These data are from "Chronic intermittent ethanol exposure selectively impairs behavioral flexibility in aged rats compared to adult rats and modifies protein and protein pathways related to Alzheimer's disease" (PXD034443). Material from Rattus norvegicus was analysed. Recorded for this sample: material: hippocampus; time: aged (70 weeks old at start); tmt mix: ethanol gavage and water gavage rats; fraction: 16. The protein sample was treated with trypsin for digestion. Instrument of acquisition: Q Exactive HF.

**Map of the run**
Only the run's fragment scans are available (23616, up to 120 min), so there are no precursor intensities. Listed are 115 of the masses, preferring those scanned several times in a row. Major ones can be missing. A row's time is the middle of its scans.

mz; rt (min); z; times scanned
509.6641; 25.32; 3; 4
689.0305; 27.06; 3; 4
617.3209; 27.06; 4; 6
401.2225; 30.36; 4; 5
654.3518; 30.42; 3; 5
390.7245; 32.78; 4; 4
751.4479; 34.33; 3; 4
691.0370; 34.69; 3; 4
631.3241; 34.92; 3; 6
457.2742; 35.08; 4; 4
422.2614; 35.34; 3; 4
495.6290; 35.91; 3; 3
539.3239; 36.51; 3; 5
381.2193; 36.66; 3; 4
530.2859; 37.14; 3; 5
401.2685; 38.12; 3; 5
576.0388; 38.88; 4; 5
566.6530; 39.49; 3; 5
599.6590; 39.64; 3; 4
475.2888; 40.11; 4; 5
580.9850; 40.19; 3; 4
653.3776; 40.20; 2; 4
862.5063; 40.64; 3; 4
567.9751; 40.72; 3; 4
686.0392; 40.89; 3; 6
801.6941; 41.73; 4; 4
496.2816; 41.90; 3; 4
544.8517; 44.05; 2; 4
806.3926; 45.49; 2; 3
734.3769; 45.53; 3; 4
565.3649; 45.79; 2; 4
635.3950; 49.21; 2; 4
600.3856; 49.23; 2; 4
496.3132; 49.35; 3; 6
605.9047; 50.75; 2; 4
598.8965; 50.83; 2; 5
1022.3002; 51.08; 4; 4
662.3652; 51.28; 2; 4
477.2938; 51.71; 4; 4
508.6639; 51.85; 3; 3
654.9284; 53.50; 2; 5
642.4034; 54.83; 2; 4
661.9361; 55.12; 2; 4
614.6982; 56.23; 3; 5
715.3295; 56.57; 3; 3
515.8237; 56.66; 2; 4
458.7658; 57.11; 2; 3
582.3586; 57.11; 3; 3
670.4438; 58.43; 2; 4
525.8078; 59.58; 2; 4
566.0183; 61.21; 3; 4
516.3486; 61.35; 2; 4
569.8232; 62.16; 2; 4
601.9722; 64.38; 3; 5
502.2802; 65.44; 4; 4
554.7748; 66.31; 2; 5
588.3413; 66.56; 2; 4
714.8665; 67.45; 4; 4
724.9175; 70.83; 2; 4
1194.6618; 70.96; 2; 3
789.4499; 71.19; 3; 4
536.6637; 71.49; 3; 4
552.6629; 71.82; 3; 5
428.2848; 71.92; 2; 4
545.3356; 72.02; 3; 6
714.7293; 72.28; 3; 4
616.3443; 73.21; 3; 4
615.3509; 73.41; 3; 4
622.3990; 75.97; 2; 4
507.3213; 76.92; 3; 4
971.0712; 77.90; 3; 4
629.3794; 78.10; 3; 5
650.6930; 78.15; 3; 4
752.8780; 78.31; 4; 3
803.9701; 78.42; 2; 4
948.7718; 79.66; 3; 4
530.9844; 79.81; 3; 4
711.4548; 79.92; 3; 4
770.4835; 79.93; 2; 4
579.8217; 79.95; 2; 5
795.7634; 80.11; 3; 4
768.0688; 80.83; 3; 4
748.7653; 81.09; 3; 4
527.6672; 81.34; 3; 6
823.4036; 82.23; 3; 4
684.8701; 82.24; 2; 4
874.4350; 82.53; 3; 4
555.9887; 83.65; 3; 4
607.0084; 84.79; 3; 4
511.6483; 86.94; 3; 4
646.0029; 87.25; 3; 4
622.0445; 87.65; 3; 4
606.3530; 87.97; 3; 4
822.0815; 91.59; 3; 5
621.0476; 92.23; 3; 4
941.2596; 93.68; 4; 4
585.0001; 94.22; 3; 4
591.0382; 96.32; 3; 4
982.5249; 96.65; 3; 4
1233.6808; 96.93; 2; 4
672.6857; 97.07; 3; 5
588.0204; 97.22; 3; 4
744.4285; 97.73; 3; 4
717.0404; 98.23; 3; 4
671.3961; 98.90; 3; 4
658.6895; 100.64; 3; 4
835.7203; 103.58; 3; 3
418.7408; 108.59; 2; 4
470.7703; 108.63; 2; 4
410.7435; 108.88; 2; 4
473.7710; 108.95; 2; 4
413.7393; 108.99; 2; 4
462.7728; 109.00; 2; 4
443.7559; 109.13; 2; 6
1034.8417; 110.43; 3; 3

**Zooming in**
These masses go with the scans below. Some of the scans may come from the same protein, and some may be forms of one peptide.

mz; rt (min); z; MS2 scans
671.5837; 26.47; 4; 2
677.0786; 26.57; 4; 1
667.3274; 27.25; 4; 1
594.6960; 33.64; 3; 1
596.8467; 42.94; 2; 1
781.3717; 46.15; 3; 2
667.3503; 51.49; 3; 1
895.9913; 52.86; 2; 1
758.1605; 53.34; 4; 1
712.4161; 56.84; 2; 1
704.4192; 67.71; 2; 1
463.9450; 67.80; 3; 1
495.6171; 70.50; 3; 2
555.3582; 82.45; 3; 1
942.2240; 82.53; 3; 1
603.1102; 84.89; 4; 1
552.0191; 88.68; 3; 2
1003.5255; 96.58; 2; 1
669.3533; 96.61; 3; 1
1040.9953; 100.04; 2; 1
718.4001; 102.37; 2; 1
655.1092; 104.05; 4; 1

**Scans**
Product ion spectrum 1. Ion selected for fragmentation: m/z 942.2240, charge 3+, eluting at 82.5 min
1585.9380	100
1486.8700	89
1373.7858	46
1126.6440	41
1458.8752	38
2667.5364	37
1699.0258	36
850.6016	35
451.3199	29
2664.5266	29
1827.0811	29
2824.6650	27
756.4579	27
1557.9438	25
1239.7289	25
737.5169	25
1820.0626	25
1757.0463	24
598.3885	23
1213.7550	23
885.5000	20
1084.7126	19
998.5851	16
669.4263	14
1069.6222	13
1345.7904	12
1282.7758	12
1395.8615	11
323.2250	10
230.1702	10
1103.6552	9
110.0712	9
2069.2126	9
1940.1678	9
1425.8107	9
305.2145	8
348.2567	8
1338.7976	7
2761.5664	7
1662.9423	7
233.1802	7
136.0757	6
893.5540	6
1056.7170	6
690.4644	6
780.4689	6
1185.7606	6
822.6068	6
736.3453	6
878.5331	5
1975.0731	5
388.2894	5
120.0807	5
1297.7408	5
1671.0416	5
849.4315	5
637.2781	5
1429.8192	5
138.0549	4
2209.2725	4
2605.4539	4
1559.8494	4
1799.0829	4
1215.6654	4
Identified fragments:
451.3199: y1
598.3885: y2
669.4263: y3
756.4579: y4
885.5000: y5
998.5851: y6
1069.6222: y7
1126.6440: y8
1239.7289: y9
1338.7976: y10
1975.0731: y15
737.5169: b1
850.6016: b2
1084.7126: b4
1213.7550: b5
1373.7858: b6
1486.8700: b7
1585.9380: b8
1699.0258: b9
878.5331: b10^2
1827.0811: b11
1940.1678: b12
2069.2126: b13
2209.2725: b15-18
822.6068: a2
1056.7170: a4
1185.7606: a5
1345.7904: a6
1458.8752: a7
1557.9438: a8
1799.0829: a11
2824.6650: precursor
637.2781: internal PHEC[Carbamidomethyl]L
736.3453: internal PHEC[Carbamidomethyl]LV
110.0712: immonium H
120.0807: immonium F
305.2145: tag ion
Proposed sequence: [TMTpro]-K[TMTpro]IPHEC[Carbamidomethyl]LVIGALESAFK[TMTpro] (0.99)

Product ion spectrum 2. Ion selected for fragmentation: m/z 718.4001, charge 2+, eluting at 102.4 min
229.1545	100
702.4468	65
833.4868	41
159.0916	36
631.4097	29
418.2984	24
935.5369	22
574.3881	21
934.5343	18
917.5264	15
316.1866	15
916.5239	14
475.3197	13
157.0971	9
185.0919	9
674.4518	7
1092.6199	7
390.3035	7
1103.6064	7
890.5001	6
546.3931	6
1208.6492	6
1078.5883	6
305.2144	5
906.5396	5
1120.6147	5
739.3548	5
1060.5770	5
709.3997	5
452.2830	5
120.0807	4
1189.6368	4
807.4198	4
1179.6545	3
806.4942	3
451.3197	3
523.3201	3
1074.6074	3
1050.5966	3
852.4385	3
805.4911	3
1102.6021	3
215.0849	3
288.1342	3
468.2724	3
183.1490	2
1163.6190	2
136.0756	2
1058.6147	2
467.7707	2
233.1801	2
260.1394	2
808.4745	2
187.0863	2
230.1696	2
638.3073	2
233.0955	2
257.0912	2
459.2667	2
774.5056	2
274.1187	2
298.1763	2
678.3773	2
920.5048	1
Identified fragments:
229.1545: y2
316.1866: y3
418.2984: b1
475.3197: b2
574.3881: b3
631.4097: b4
702.4468: b5
833.4868: b6
934.5343: b7
1120.6147: b8
298.1763: y3-18
916.5239: b7-18
1102.6021: b8-18
1189.6368: b9-18
390.3035: a1
546.3931: a3
674.4518: a5
805.4911: a6
906.5396: a7
1092.6199: a8
709.3997: precursor-18^2
157.0971: internal GV
185.0919: internal SP
215.0849: internal MT-18
233.0955: internal MT
260.1394: internal TW-28
274.1187: internal WS
288.1342: internal TW
159.0916: immonium W
305.2144: tag ion
917.5264: b7-18 M+1
Proposed sequence: [TMTpro]-IGVGAMTWSPL (0.99)

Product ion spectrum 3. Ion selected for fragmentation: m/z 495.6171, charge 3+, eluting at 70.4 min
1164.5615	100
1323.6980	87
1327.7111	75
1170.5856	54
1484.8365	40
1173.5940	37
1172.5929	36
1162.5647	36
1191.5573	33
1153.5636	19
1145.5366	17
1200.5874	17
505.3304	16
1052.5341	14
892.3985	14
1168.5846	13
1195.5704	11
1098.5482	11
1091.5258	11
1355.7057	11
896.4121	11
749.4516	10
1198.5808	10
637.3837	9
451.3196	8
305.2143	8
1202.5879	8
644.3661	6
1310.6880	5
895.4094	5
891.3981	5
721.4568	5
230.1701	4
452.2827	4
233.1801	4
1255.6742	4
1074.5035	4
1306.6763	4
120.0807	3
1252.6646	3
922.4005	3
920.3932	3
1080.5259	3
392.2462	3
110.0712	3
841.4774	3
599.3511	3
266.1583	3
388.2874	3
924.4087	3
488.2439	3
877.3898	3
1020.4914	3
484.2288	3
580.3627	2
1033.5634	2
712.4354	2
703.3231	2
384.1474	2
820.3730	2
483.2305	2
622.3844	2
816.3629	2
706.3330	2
Identified fragments:
451.3196: y1
622.3844: y3
1033.5634: y6
452.2827: b1
599.3511: b2
712.4354: b3
1484.8365: precursor
120.0807: immonium F
305.2143: tag ion
Proposed sequence: [TMTpro]-FFLENGK[TMTpro], carrying a sodium ion in place of a proton (+21.982 Da) at an undetermined site (0.40); or none of these (0.60)

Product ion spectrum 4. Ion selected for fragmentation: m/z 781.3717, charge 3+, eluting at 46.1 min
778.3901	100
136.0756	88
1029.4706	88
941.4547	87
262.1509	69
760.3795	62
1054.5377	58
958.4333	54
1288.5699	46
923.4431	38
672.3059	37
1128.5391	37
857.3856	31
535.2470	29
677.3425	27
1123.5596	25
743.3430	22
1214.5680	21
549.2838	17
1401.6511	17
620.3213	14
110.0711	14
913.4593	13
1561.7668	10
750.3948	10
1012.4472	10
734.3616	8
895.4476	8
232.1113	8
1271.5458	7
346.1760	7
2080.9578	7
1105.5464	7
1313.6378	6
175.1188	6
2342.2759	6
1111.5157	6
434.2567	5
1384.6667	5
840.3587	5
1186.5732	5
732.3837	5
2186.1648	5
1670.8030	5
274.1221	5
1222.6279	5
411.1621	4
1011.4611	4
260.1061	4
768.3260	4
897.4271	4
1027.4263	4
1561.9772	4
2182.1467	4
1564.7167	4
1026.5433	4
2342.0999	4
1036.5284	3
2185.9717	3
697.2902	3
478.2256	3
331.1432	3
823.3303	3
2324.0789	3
Identified fragments:
175.1188: y1
262.1509: y2
478.2256: y4
535.2470: y5
672.3059: y6
743.3430: y7
857.3856: y8
958.4333: y9
1029.4706: y10
1128.5391: y11
1288.5699: y12
1401.6511: y13
1564.7167: y14
434.2567: b1
549.2838: b2
620.3213: b3
677.3425: b4
778.3901: b5
941.4547: b6
1054.5377: b7
1214.5680: b8
1313.6378: b9
1384.6667: b10
1670.8030: b13
2080.9578: b17
840.3587: y8-17
1011.4611: y10-18
1012.4472: y10-17
1111.5157: y11-17
1271.5458: y12-17
760.3795: b5-18
923.4431: b6-18
1036.5284: b7-18
750.3948: a5
913.4593: a6
1026.5433: a7
1186.5732: a8
2342.0999: precursor
232.1113: internal C[Carbamidomethyl]V-28
260.1061: internal C[Carbamidomethyl]V
274.1221: internal LC[Carbamidomethyl]
331.1432: internal C[Carbamidomethyl]VA
411.1621: internal HGTD
110.0711: immonium H
136.0756: immonium Y
Proposed sequence: [TMTpro]-EDAGTYLC[Carbamidomethyl]VATNAHGTDSR (0.99)

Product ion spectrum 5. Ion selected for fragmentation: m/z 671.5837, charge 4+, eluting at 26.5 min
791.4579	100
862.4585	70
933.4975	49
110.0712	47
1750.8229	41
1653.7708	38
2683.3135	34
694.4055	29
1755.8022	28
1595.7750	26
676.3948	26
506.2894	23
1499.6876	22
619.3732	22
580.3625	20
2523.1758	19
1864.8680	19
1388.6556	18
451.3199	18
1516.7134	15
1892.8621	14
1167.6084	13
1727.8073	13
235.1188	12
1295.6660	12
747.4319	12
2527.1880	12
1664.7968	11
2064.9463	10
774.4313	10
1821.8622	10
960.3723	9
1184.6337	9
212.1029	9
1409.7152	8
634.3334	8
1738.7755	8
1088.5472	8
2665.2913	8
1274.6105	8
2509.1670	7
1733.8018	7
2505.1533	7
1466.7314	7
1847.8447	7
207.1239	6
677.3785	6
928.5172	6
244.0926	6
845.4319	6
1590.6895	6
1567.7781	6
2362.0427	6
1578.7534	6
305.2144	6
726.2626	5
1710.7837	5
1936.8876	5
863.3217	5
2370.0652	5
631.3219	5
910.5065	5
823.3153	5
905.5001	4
Identified fragments:
451.3199: y1
580.3625: y2
694.4055: y3
791.4579: y4
928.5172: y5
1088.5472: y6
1274.6105: y8
1388.6556: y9
1516.7134: y10
1653.7708: y11
1750.8229: y12
1821.8622: y13
1936.8876: y14
2064.9463: y16
506.2894: b2
619.3732: b3
676.3948: b4
747.4319: b5
862.4585: b6
933.4975: b7
1167.6084: b9
1295.6660: b10
1409.7152: b11
1466.7314: b12
1595.7750: b13
1755.8022: b14
1892.8621: b15
677.3785: y3-17
774.4313: y4-17
910.5065: y5-18
1499.6876: y10-17
1733.8018: y12-17
845.4319: b6-17
1578.7534: b13-17
1738.7755: b14-17
905.5001: a7
1567.7781: a13
1727.8073: a14
1864.8680: a15
2683.3135: precursor
207.1239: internal PH-28
212.1029: internal PN
235.1188: internal PH
244.0926: internal NE
110.0712: immonium H
305.2144: tag ion
Proposed sequence: [TMTpro]-SNLGADAPHQNGEC[Carbamidomethyl]HPNEK[TMTpro] (0.99)

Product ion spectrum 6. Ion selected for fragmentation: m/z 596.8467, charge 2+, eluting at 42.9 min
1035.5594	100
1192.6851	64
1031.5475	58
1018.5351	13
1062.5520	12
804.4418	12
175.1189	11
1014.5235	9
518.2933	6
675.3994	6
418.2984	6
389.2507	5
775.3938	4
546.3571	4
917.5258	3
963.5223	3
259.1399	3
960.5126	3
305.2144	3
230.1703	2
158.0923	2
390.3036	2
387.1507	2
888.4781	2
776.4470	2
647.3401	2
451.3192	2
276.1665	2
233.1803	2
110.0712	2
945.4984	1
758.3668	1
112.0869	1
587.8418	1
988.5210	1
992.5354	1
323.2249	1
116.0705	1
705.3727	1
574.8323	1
Identified fragments:
175.1189: y1
276.1665: y2
389.2507: y3
518.2933: y4
647.3401: y5
775.3938: y6
418.2984: b1
546.3571: b2
675.3994: b3
804.4418: b4
917.5258: b5
158.0923: y1-17
259.1399: y2-17
758.3668: y6-17
390.3036: a1
776.4470: a4
587.8418: precursor-18^2
1192.6851: precursor
112.0869: immonium R-17
305.2144: tag ion
Proposed sequence: [TMTpro]-IQEELTR (0.55); or [TMTpro]-LQEELTR (0.40)
The sequence fits with Ile and with Leu.

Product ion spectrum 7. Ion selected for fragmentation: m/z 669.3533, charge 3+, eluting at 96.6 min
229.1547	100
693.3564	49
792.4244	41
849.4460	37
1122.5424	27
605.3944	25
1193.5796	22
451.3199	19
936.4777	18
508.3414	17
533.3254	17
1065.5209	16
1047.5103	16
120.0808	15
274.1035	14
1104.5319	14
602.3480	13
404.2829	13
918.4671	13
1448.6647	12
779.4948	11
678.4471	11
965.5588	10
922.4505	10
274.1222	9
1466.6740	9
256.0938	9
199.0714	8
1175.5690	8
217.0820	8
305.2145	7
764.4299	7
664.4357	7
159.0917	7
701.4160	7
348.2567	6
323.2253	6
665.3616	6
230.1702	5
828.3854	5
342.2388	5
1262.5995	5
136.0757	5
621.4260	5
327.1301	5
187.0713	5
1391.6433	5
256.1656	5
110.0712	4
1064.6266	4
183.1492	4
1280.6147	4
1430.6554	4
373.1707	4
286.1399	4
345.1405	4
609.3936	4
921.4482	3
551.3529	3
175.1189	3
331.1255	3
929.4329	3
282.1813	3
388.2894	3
Identified fragments:
229.1547: y2
342.2388: y3
404.2829: b1
533.3254: b2
693.3564: b3
792.4244: b4
849.4460: b5
936.4777: b6
1065.5209: b7
1122.5424: b8
1193.5796: b9
1280.6147: b10
1466.6740: b12
918.4671: b6-18
1047.5103: b7-18
1104.5319: b8-18
1175.5690: b9-18
1262.5995: b10-18
1391.6433: b11-18
1448.6647: b12-18
665.3616: a3
764.4299: a4
187.0713: internal EG
199.0714: internal SE-18
217.0820: internal SE
256.0938: internal GSE-18
256.1656: internal GVV
274.1035: internal GSE
286.1399: internal EGV
331.1255: internal GSEG
345.1405: internal SEGA
373.1707: internal VGSE
305.2145: tag ion
Proposed sequence: [TMTpro]-VEC[Carbamidomethyl]VGSEGASEGVVLPL (0.99)

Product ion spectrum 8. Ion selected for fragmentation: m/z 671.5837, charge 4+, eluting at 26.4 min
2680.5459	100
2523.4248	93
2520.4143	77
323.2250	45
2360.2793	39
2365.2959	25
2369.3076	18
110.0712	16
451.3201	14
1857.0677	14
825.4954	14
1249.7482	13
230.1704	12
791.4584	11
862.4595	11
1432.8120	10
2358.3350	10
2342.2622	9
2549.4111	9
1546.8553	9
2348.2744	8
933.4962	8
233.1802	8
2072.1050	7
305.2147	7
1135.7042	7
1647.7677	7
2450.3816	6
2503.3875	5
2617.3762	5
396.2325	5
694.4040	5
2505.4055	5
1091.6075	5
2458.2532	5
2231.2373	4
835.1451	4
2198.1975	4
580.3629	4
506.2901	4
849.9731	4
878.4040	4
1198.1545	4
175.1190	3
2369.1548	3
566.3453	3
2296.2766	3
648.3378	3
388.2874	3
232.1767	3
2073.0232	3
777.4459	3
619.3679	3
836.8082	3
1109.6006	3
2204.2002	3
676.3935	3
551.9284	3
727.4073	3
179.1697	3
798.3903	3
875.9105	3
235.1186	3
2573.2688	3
Same precursor as scan 5 and at about the same time. The peaks in common include scan 5's b3, b4, b6, b7, y1, y2, y3 and y4.
Identified fragments:
451.3201: y1
580.3629: y2
694.4040: y3
791.4584: y4
396.2325: y4^2
551.9284: y11^3
875.9105: y12^2
506.2901: b2
619.3679: b3
676.3935: b4
862.4595: b6
933.4962: b7
648.3378: b10^2
798.3903: b13^2
878.4040: b14^2
110.0712: immonium H
305.2147: tag ion
Proposed sequence: [TMTpro]-SNLGADAPHQNGEC[Carbamidomethyl]HPNEK[TMTpro] (0.90)

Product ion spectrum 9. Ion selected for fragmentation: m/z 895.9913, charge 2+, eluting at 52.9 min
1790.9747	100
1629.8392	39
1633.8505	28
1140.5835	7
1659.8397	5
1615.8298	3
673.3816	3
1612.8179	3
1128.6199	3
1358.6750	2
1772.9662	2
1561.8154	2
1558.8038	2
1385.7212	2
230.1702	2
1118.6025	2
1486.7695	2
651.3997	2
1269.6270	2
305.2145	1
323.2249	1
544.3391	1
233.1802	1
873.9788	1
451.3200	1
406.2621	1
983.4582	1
Identified fragments:
451.3200: y1
651.3997: y3
1128.6199: y8
1385.7212: y11
406.2621: b1
1140.5835: b9
1269.6270: b10
1790.9747: precursor
305.2145: tag ion
Proposed sequence: [TMTpro]-TGAEGAVLDEAK[TMTpro] with a sodium ion in place of a proton (+21.982 Da) (unlocalised) (0.40); or none of these (0.60)

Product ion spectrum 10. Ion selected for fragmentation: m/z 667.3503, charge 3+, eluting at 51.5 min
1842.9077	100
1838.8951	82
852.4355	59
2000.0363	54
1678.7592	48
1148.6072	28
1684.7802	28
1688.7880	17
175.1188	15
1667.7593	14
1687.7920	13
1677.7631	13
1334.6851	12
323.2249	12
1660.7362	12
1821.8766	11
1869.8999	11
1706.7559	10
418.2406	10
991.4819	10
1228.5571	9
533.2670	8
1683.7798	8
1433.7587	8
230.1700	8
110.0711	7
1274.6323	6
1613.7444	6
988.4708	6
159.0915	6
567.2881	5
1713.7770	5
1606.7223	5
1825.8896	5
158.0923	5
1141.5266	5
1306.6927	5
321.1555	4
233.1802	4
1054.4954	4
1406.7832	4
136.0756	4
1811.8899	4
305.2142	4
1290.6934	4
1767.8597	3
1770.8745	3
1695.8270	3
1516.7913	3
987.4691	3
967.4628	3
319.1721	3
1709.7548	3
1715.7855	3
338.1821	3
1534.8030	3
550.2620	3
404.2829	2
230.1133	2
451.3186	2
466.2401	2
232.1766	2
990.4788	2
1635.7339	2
Identified fragments: none
Proposed sequence: no peptide assigned

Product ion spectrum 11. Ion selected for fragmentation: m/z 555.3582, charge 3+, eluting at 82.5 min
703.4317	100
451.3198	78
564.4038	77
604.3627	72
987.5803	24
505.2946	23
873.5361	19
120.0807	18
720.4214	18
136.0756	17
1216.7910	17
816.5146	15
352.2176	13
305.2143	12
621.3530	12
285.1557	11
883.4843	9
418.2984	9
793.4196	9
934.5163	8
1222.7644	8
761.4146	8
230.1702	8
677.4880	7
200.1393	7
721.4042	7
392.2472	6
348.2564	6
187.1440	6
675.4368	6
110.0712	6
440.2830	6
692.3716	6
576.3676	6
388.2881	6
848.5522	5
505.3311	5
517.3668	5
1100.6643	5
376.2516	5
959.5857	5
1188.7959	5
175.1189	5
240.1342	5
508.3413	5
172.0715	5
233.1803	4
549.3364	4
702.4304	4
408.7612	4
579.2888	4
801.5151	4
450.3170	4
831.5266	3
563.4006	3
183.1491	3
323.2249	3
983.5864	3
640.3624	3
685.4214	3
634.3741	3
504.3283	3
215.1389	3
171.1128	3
Identified fragments:
451.3198: y1
564.4038: y2
677.4880: y3
848.5522: y5
376.2516: b1
505.2946: b2
604.3627: b3
703.4317: b4
816.5146: b5
873.5361: b6
987.5803: b7
1100.6643: b8
831.5266: y5-17
685.4214: b4-18
348.2564: a1
576.3676: a3
675.4368: a4
959.5857: a7
171.1128: internal LG
172.0715: internal GN
285.1557: internal LGN
305.2143: tag ion
Proposed sequence: [TMTpro]-AEVVLGNIIK[TMTpro] (0.99)

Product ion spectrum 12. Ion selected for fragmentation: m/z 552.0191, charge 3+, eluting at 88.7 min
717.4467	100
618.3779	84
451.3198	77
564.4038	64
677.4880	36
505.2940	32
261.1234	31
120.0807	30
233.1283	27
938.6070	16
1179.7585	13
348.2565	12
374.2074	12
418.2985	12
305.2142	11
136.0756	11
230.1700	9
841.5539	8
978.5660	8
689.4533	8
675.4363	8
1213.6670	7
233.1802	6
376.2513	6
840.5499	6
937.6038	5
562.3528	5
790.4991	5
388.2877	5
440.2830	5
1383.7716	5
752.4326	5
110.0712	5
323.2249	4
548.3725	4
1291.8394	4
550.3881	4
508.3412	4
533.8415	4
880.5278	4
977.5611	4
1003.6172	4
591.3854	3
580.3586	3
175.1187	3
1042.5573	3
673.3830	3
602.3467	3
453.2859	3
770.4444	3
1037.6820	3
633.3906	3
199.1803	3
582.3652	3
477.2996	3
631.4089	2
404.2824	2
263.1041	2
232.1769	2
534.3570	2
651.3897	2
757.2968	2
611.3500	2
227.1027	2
Identified fragments:
451.3198: y1
564.4038: y2
677.4880: y3
840.5499: y4
937.6038: y5
376.2513: b1
505.2940: b2
618.3779: b3
717.4467: b4
977.5611: b6
348.2565: a1
477.2996: a2
689.4533: a4
233.1283: internal PY-28
261.1234: internal PY
374.2074: internal PYL
136.0756: immonium Y
305.2142: tag ion
Proposed sequence: [TMTpro]-AELVPYLLK[TMTpro] (0.99)

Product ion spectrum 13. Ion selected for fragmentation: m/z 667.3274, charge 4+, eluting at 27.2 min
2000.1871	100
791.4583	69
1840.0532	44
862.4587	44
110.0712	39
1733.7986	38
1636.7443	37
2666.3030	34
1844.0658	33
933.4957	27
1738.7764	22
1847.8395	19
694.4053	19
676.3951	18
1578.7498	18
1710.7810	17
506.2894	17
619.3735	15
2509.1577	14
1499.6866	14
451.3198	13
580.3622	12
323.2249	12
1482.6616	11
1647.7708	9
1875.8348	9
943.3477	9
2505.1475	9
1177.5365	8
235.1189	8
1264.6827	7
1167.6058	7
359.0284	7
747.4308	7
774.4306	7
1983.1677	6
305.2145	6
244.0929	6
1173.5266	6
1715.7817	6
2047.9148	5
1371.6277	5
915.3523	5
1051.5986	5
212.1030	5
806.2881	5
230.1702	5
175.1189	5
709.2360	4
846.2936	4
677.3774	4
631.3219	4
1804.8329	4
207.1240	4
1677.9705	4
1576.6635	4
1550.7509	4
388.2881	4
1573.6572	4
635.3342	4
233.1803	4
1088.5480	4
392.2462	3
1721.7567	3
Compared with scan 5, the neutral mass is about 17.03 Da lighter. The peaks in common include scan 5's b6, b7, b9, y1, y2, y3, y4 and y6. Moved by the same mass: that scan's b13 to 1578.7498, b14 to 1738.7764, b15 to 1875.8348, y9 to 1371.6277, y10 to 1499.6866.
Identified fragments:
451.3198: y1
580.3622: y2
694.4053: y3
791.4583: y4
1088.5480: y6
1371.6277: y9
1499.6866: y10
1636.7443: y11
1733.7986: y12
1804.8329: y13
2047.9148: y16
392.2462: b1
506.2894: b2
619.3735: b3
676.3951: b4
747.4308: b5
862.4587: b6
933.4957: b7
1167.6058: b9
1578.7498: b13
1738.7764: b14
1875.8348: b15
677.3774: y3-17
774.4306: y4-17
1482.6616: y10-17
1715.7817: y12-18
1721.7567: b14-17
1550.7509: a13
1710.7810: a14
1847.8395: a15
2666.3030: precursor
207.1240: internal PH-28
212.1030: internal PN
235.1189: internal PH
244.0929: internal NE
110.0712: immonium H
305.2145: tag ion
Proposed sequence: [TMTpro]-SNLGADAPHQN[Ammonia-loss]GEC[Carbamidomethyl]HPNEK[TMTpro] (0.55); or [TMTpro]-SNLGADAPHQ[Ammonia-loss]NGEC[Carbamidomethyl]HPNEK[TMTpro] (0.15); or none of these (0.30)
Positional isomers that this scan does not fully resolve.

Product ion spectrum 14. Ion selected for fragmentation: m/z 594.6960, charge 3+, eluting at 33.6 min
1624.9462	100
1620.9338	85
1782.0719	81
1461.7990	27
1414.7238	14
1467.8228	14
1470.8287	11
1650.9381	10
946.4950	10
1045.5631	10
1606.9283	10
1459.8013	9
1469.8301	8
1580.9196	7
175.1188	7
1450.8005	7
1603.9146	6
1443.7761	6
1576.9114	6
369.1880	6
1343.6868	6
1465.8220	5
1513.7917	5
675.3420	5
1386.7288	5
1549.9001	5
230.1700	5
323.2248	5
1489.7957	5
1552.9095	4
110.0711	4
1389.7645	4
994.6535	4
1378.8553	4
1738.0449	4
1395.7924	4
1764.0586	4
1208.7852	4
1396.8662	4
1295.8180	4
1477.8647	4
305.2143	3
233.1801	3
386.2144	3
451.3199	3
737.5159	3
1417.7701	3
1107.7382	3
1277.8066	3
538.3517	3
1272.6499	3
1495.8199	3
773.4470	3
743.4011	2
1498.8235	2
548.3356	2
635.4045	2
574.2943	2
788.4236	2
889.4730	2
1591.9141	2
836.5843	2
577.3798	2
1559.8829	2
Identified fragments:
175.1188: y1
386.2144: y3
574.2943: y5
675.3420: y6
788.4236: y7
889.4730: y8
946.4950: y9
1045.5631: y10
737.5159: b1
836.5843: b2
994.6535: b4
1107.7382: b5
1208.7852: b6
1295.8180: b7
1396.8662: b8
369.1880: y3-17
1277.8066: b7-18
1378.8553: b8-18
1782.0719: precursor
305.2143: tag ion
Proposed sequence: [TMTpro]-K[TMTpro]VGTITSTPNR (0.90)

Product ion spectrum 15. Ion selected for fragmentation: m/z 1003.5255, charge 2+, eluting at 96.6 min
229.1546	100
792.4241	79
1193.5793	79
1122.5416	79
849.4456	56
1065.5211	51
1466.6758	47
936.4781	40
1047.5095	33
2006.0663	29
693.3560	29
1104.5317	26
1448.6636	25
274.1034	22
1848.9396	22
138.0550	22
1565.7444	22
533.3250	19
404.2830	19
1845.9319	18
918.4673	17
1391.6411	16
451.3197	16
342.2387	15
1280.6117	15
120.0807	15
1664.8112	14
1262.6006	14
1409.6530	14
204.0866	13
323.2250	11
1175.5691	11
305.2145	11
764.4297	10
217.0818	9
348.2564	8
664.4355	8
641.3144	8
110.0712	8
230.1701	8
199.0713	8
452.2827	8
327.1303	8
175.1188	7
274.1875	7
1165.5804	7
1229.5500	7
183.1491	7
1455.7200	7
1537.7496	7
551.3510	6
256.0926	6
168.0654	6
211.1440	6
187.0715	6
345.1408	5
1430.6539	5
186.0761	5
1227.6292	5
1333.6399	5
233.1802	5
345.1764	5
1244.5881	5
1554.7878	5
Same neutral mass as scan 7, at another charge and at about the same time. Shared peaks include scan 7's b6, b7, b8, b9, b10, b12, y2 and y3.
Identified fragments:
229.1546: y2
342.2387: y3
404.2830: b1
533.3250: b2
693.3560: b3
792.4241: b4
849.4456: b5
936.4781: b6
1065.5211: b7
1122.5416: b8
1193.5793: b9
1280.6117: b10
1409.6530: b11
1466.6758: b12
1565.7444: b13
1664.8112: b14
211.1440: y2-18
1455.7200: y15-18
918.4673: b6-18
1047.5095: b7-18
1104.5317: b8-18
1175.5691: b9-18
1262.6006: b10-18
1391.6411: b11-18
1448.6636: b12-18
764.4297: a4
1165.5804: a9
1537.7496: a13
187.0715: internal EG
199.0713: internal SE-18
217.0818: internal SE
256.0926: internal GSE-18
274.1034: internal GSE
345.1408: internal SEGA
305.2145: tag ion
Proposed sequence: [TMTpro]-VEC[Carbamidomethyl]VGSEGASEGVVLPL (0.99)

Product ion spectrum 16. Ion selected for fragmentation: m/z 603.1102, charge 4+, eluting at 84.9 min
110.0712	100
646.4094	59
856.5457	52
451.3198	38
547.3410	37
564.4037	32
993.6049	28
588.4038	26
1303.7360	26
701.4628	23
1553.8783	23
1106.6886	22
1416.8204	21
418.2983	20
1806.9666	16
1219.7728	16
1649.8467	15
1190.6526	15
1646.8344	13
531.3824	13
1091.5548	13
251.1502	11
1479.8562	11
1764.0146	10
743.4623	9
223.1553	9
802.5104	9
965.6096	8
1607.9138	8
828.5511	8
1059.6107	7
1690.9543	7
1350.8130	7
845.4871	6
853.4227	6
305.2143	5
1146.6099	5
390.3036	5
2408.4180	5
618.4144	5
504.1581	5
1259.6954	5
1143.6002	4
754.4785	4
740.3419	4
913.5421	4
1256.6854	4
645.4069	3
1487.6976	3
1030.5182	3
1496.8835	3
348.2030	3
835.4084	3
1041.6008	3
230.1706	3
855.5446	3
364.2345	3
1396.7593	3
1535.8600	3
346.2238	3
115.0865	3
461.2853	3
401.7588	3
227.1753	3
Identified fragments:
451.3198: y1
564.4037: y2
701.4628: y3
802.5104: y4
401.7588: y4^2
1059.6107: y6
1190.6526: y7
1303.7360: y8
1416.8204: y9
1553.8783: y10
1764.0146: y12
418.2983: b1
547.3410: b2
646.4094: b3
743.4623: b4
856.5457: b5
993.6049: b6
1106.6886: b7
1219.7728: b8
1350.8130: b9
1479.8562: b10
1607.9138: b11
913.5421: y5-17
1041.6008: y6-18
1535.8600: y10-18
1690.9543: b12-18
390.3036: a1
618.4144: a3
828.5511: a5
965.6096: a6
223.1553: internal LH-28
227.1753: internal LL
251.1502: internal LH
348.2030: internal PLH
364.2345: internal LHL
461.2853: internal PLHL
110.0712: immonium H
305.2143: tag ion
Proposed sequence: [TMTpro]-IEVPLHLLMEQTHLK[TMTpro] (0.99)

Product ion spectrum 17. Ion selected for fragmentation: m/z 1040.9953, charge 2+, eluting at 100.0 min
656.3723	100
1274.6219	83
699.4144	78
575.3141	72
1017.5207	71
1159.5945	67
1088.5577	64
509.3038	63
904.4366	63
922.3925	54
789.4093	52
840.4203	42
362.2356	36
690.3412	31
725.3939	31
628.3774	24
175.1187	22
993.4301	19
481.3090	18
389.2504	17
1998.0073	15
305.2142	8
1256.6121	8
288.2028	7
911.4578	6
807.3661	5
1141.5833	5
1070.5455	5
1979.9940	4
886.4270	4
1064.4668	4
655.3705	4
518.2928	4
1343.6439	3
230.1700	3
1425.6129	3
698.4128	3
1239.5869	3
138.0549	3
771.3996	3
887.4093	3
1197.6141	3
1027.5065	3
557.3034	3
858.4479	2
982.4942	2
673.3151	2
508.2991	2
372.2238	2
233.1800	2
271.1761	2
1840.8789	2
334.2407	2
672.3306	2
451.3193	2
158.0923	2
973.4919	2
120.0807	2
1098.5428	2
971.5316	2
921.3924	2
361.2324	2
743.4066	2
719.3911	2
Identified fragments:
175.1187: y1
288.2028: y2
389.2504: y3
518.2928: y4
575.3141: y5
690.3412: y6
789.4093: y7
904.4366: y8
1017.5207: y9
1088.5577: y10
1159.5945: y11
1274.6219: y12
1425.6129: y13
362.2356: b1
509.3038: b2
656.3723: b3
807.3661: b4
922.3925: b5
993.4301: b6
1064.4668: b7
158.0923: y1-17
271.1761: y2-17
372.2238: y3-17
557.3034: y5-18
672.3306: y6-18
673.3151: y6-17
771.3996: y7-18
886.4270: y8-18
887.4093: y8-17
1070.5455: y10-18
1141.5833: y11-18
1256.6121: y12-18
334.2407: a1
481.3090: a2
628.3774: a3
120.0807: immonium F
305.2142: tag ion
Proposed sequence: [TMTpro]-GFFC[Trioxidation]DAALDVDGETLR (0.90)

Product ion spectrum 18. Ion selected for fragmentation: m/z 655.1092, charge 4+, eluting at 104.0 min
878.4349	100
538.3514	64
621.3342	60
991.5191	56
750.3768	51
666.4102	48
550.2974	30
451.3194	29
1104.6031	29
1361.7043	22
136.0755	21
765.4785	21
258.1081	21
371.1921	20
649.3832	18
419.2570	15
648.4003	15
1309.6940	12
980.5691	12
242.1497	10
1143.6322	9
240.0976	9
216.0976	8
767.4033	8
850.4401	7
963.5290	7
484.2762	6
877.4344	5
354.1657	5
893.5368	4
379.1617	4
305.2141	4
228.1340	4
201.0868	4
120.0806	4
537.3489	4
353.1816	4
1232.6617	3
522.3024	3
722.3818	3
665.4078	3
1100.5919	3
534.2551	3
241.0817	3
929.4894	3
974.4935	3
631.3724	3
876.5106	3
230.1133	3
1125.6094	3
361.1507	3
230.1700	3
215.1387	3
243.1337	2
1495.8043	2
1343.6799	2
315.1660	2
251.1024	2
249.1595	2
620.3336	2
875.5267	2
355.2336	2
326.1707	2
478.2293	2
Identified fragments:
451.3194: y1
538.3514: y2
666.4102: y3
765.4785: y4
893.5368: y5
980.5691: y6
1143.6322: y7
419.2570: b1
550.2974: b2
621.3342: b3
750.3768: b4
878.4349: b5
991.5191: b6
1104.6031: b7
1232.6617: b8
1361.7043: b9
648.4003: y3-18
649.3832: y3-17
875.5267: y5-18
876.5106: y5-17
1495.8043: y10-18
974.4935: b6-17
522.3024: a2
722.3818: a4
850.4401: a5
963.5290: a6
201.0868: internal AE
215.1387: internal EI-28
216.0976: internal SQ
228.1340: internal QV
230.1133: internal EQ-28
240.0976: internal EQ-18
242.1497: internal QI
243.1337: internal EI
251.1024: internal YS
258.1081: internal EQ
315.1660: internal SQV
353.1816: internal EQI-18
355.2336: internal QII
361.1507: internal YSQ-18
371.1921: internal EQI
379.1617: internal YSQ
478.2293: internal YSQV
484.2762: internal EQII
534.2551: internal QEIY
136.0755: immonium Y
305.2141: tag ion
Proposed sequence: [TMTpro]-NMAEQIIQEIYSQVQSK[TMTpro] (0.99)

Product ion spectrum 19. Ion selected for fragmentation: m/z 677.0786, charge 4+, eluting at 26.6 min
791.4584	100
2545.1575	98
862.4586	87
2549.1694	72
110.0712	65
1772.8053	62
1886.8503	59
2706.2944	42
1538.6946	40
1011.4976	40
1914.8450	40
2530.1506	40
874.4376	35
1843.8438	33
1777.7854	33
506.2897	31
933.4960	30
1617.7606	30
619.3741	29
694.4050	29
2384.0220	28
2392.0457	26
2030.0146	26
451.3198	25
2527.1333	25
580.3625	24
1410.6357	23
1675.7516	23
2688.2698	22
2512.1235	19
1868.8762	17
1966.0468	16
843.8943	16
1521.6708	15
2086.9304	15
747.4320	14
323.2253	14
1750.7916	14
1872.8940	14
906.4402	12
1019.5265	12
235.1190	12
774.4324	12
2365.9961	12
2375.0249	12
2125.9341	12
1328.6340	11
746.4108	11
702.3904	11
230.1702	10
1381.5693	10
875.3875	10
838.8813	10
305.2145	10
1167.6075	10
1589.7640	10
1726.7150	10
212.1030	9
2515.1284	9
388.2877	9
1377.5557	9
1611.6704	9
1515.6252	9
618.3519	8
Relative to scan 5, this peptide measures about 21.98 Da heavier. The peaks in common include scan 5's b5, b6, b7, b9, y1, y2, y3 and y4. Shifted by that mass: scan 5's b13 to 1617.7606, b14 to 1777.7854, b15 to 1914.8450, y9 to 1410.6357, y10 to 1538.6946.
Identified fragments:
451.3198: y1
580.3625: y2
694.4050: y3
791.4584: y4
1410.6357: y9
1538.6946: y10
1675.7516: y11
1772.8053: y12
1843.8438: y13
2086.9304: y16
506.2897: b2
619.3741: b3
747.4320: b5
862.4586: b6
933.4960: b7
1167.6075: b9
1617.7606: b13
1777.7854: b14
1914.8450: b15
2125.9341: b17
774.4324: y4-17
1521.6708: y10-17
1589.7640: a13
1886.8503: a15
212.1030: internal PN
235.1190: internal PH
110.0712: immonium H
305.2145: tag ion
Proposed sequence: [TMTpro]-SNLGADAPHQNGEC[Carbamidomethyl]HPNEK[TMTpro] with a sodium ion in place of a proton (+21.982 Da) (unlocalised) (0.90)

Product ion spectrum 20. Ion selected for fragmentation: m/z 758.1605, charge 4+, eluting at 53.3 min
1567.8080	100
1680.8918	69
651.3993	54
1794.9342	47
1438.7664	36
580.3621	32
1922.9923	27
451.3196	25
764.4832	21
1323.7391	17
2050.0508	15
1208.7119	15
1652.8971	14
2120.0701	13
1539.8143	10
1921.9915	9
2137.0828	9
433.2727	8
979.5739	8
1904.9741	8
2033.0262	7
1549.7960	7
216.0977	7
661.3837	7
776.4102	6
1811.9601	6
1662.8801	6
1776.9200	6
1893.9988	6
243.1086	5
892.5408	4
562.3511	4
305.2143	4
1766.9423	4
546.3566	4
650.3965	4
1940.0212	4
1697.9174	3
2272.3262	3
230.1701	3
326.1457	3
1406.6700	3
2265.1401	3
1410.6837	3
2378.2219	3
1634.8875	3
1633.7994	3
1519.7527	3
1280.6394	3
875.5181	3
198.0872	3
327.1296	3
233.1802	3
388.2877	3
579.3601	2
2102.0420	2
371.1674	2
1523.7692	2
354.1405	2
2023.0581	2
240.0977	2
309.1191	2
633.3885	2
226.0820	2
Identified fragments:
451.3196: y1
580.3621: y2
651.3993: y3
764.4832: y4
892.5408: y5
979.5739: y6
433.2727: b1
546.3566: b2
661.3837: b3
776.4102: b4
1208.7119: b5
1323.7391: b6
1438.7664: b7
1567.8080: b8
1680.8918: b9
1794.9342: b10
1922.9923: b11
562.3511: y2-18
875.5181: y5-17
1549.7960: b8-18
1662.8801: b9-18
1776.9200: b10-18
1904.9741: b11-18
2033.0262: b12-18
2120.0701: b13-18
633.3885: a3
1539.8143: a8
1652.8971: a9
1766.9423: a10
198.0872: internal QS-18
216.0977: internal QS
243.1086: internal NQ
371.1674: internal NQQ
305.2143: tag ion
Proposed sequence: [TMTpro]-QLDDK[TMTpro]DDEINQQSQLAEK[TMTpro] (0.99)

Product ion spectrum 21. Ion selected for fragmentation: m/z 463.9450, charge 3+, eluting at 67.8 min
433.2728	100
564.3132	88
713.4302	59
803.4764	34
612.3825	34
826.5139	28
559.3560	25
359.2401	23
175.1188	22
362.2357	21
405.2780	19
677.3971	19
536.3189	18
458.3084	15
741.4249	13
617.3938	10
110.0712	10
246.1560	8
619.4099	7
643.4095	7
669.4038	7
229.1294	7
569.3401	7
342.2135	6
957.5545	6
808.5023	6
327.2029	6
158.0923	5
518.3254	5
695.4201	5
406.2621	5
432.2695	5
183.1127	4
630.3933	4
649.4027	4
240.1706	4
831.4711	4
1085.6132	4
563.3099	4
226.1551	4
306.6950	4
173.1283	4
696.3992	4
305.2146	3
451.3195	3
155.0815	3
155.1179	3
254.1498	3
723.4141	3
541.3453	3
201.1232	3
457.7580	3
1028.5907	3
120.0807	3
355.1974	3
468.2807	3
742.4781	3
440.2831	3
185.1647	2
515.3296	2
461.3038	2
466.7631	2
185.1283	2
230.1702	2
Identified fragments: none
Proposed sequence: not identified

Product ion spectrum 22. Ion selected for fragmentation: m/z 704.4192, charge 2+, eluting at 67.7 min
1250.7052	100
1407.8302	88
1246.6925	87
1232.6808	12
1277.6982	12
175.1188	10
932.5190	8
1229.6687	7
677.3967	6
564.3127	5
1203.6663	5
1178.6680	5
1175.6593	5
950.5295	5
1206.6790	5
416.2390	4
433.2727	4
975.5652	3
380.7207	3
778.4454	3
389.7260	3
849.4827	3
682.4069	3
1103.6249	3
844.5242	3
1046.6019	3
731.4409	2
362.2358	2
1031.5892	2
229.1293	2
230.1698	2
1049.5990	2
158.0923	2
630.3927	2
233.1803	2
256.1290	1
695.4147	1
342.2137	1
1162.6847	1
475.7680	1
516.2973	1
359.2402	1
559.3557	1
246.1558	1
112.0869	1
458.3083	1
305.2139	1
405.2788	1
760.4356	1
Identified fragments:
175.1188: y1
246.1558: y2
359.2402: y3
458.3083: y4
559.3557: y5
630.3927: y6
731.4409: y7
844.5242: y8
975.5652: y9
1046.6019: y10
362.2358: b1
433.2727: b2
564.3127: b3
677.3967: b4
778.4454: b5
849.4827: b6
950.5295: b7
1049.5990: b8
1162.6847: b9
158.0923: y1-17
229.1293: y2-17
342.2137: y3-17
760.4356: b5-18
932.5190: b7-18
1031.5892: b8-18
405.2788: a2
695.4147: precursor-18^2
1407.8302: precursor
112.0869: immonium R-17
305.2139: tag ion
Proposed sequence: [TMTpro]-GAMLTATVLAR (0.99)

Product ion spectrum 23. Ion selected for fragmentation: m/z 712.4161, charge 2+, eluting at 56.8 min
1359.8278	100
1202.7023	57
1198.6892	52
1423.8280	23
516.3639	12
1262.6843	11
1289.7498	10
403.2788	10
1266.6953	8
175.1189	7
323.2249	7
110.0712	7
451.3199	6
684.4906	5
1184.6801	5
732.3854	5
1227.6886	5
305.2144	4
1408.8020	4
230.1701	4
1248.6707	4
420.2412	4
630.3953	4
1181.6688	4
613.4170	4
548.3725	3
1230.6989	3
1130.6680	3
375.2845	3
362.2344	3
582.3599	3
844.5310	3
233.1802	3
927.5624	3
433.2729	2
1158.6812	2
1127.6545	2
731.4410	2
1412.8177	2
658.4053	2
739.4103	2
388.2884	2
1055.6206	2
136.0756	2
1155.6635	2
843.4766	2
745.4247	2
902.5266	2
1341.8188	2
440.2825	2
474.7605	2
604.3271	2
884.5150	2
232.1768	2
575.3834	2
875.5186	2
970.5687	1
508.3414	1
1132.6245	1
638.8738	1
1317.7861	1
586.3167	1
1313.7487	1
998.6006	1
Relative to scan 22, this peptide measures about 15.99 Da heavier. Shared peaks include that scan's b1, b2, y1, y6, y7 and y8.
Identified fragments:
175.1189: y1
630.3953: y6
731.4410: y7
844.5310: y8
362.2344: b1
433.2729: b2
927.5624: y9-64
998.6006: y10-64
902.5266: b7-64
1423.8280: precursor
305.2144: tag ion
Proposed sequence: [TMTpro]-GAM[Oxidation]LTATVLAR (0.90)

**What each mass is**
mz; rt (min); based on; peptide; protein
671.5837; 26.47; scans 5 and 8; [TMTpro]-SNLGADAPHQNGEC[Carbamidomethyl]HPNEK[TMTpro]; Hsph1
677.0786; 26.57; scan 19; [TMTpro]-SNLGADAPHQNGEC[Carbamidomethyl]HPNEK[TMTpro] with a sodium ion in place of a proton (+21.982 Da); the site is not settled; Hsph1
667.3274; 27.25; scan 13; [TMTpro]-SNLGADAPHQN[Ammonia-loss]GEC[Carbamidomethyl]HPNEK[TMTpro] (uncertain); Hsph1, if the peptide is right
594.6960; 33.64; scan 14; [TMTpro]-K[TMTpro]VGTITSTPNR; Ppm1h
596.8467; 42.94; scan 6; [TMTpro]-IQEELTR (I or L uncertain); Kif5c (or a close relative)
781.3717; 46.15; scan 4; [TMTpro]-EDAGTYLC[Carbamidomethyl]VATNAHGTDSR; Icam5
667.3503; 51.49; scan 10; no label; -
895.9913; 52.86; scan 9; [TMTpro]-TGAEGAVLDEAK[TMTpro] plus a sodium ion in place of a proton (+21.982 Da), site not determined (only a guess); Kif5c (or a close relative), if the peptide is right
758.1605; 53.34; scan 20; [TMTpro]-QLDDK[TMTpro]DDEINQQSQLAEK[TMTpro]; Kif5c
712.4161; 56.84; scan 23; [TMTpro]-GAM[Oxidation]LTATVLAR; Icam5
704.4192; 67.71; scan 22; [TMTpro]-GAMLTATVLAR; Icam5
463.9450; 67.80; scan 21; no label; -
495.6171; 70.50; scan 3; [TMTpro]-FFLENGK[TMTpro] plus a sodium ion in place of a proton (+21.982 Da), site not determined (only a guess); Sv2a, if the peptide is right
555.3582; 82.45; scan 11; [TMTpro]-AEVVLGNIIK[TMTpro]; Kcnab2
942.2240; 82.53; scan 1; [TMTpro]-K[TMTpro]IPHEC[Carbamidomethyl]LVIGALESAFK[TMTpro]; Ppm1h
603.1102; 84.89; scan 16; [TMTpro]-IEVPLHLLMEQTHLK[TMTpro]; Hsph1
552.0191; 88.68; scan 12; [TMTpro]-AELVPYLLK[TMTpro]; Dnajc13
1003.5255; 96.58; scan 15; [TMTpro]-VEC[Carbamidomethyl]VGSEGASEGVVLPL; Icam5
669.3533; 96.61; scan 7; [TMTpro]-VEC[Carbamidomethyl]VGSEGASEGVVLPL; Icam5
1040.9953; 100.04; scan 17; [TMTpro]-GFFC[Trioxidation]DAALDVDGETLR; Icam5
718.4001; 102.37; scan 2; [TMTpro]-IGVGAMTWSPL; Kcnab2 (or a close relative)
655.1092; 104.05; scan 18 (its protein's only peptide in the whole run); [TMTpro]-NMAEQIIQEIYSQVQSK[TMTpro]; Tkt (rests on one peptide)

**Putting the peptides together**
- Scans 1 and 14: 2 peptides of Protein phosphatase 1H (Ppm1h, Q5M821). These scans cover residues 106-116 and 233-249 of its 513 residues.
- Scans 2 and 11: 2 peptides of Voltage-gated potassium channel subunit beta-2 (Kcnab2, P62483). These scans cover residues 95-104 and 236-246 of its 367 residues. 1 of the peptides could also come from a close relative.
- Scans 4, 7, 15, 17, 22 and 23: 4 peptides of Intercellular adhesion molecule 5 (Icam5, D4A435). These scans cover residues 178-188, 380-395, 605-621 and 717-735 of its 917 residues.
- Scans 5, 8, 16 and 19: 2 peptides of Heat shock protein 105 kDa (Hsph1, Q66HA8). These scans cover residues 317-331 and 832-850 of its 858 residues. Scan 13 may belong here too.
- Scans 6 and 20: 2 peptides of Kinesin heavy chain isoform 5C (Kif5c, P56536). These scans cover residues 426-443 and 465-471 of its 955 residues. 1 of the peptides could also come from a close relative. Scan 9 may belong here too.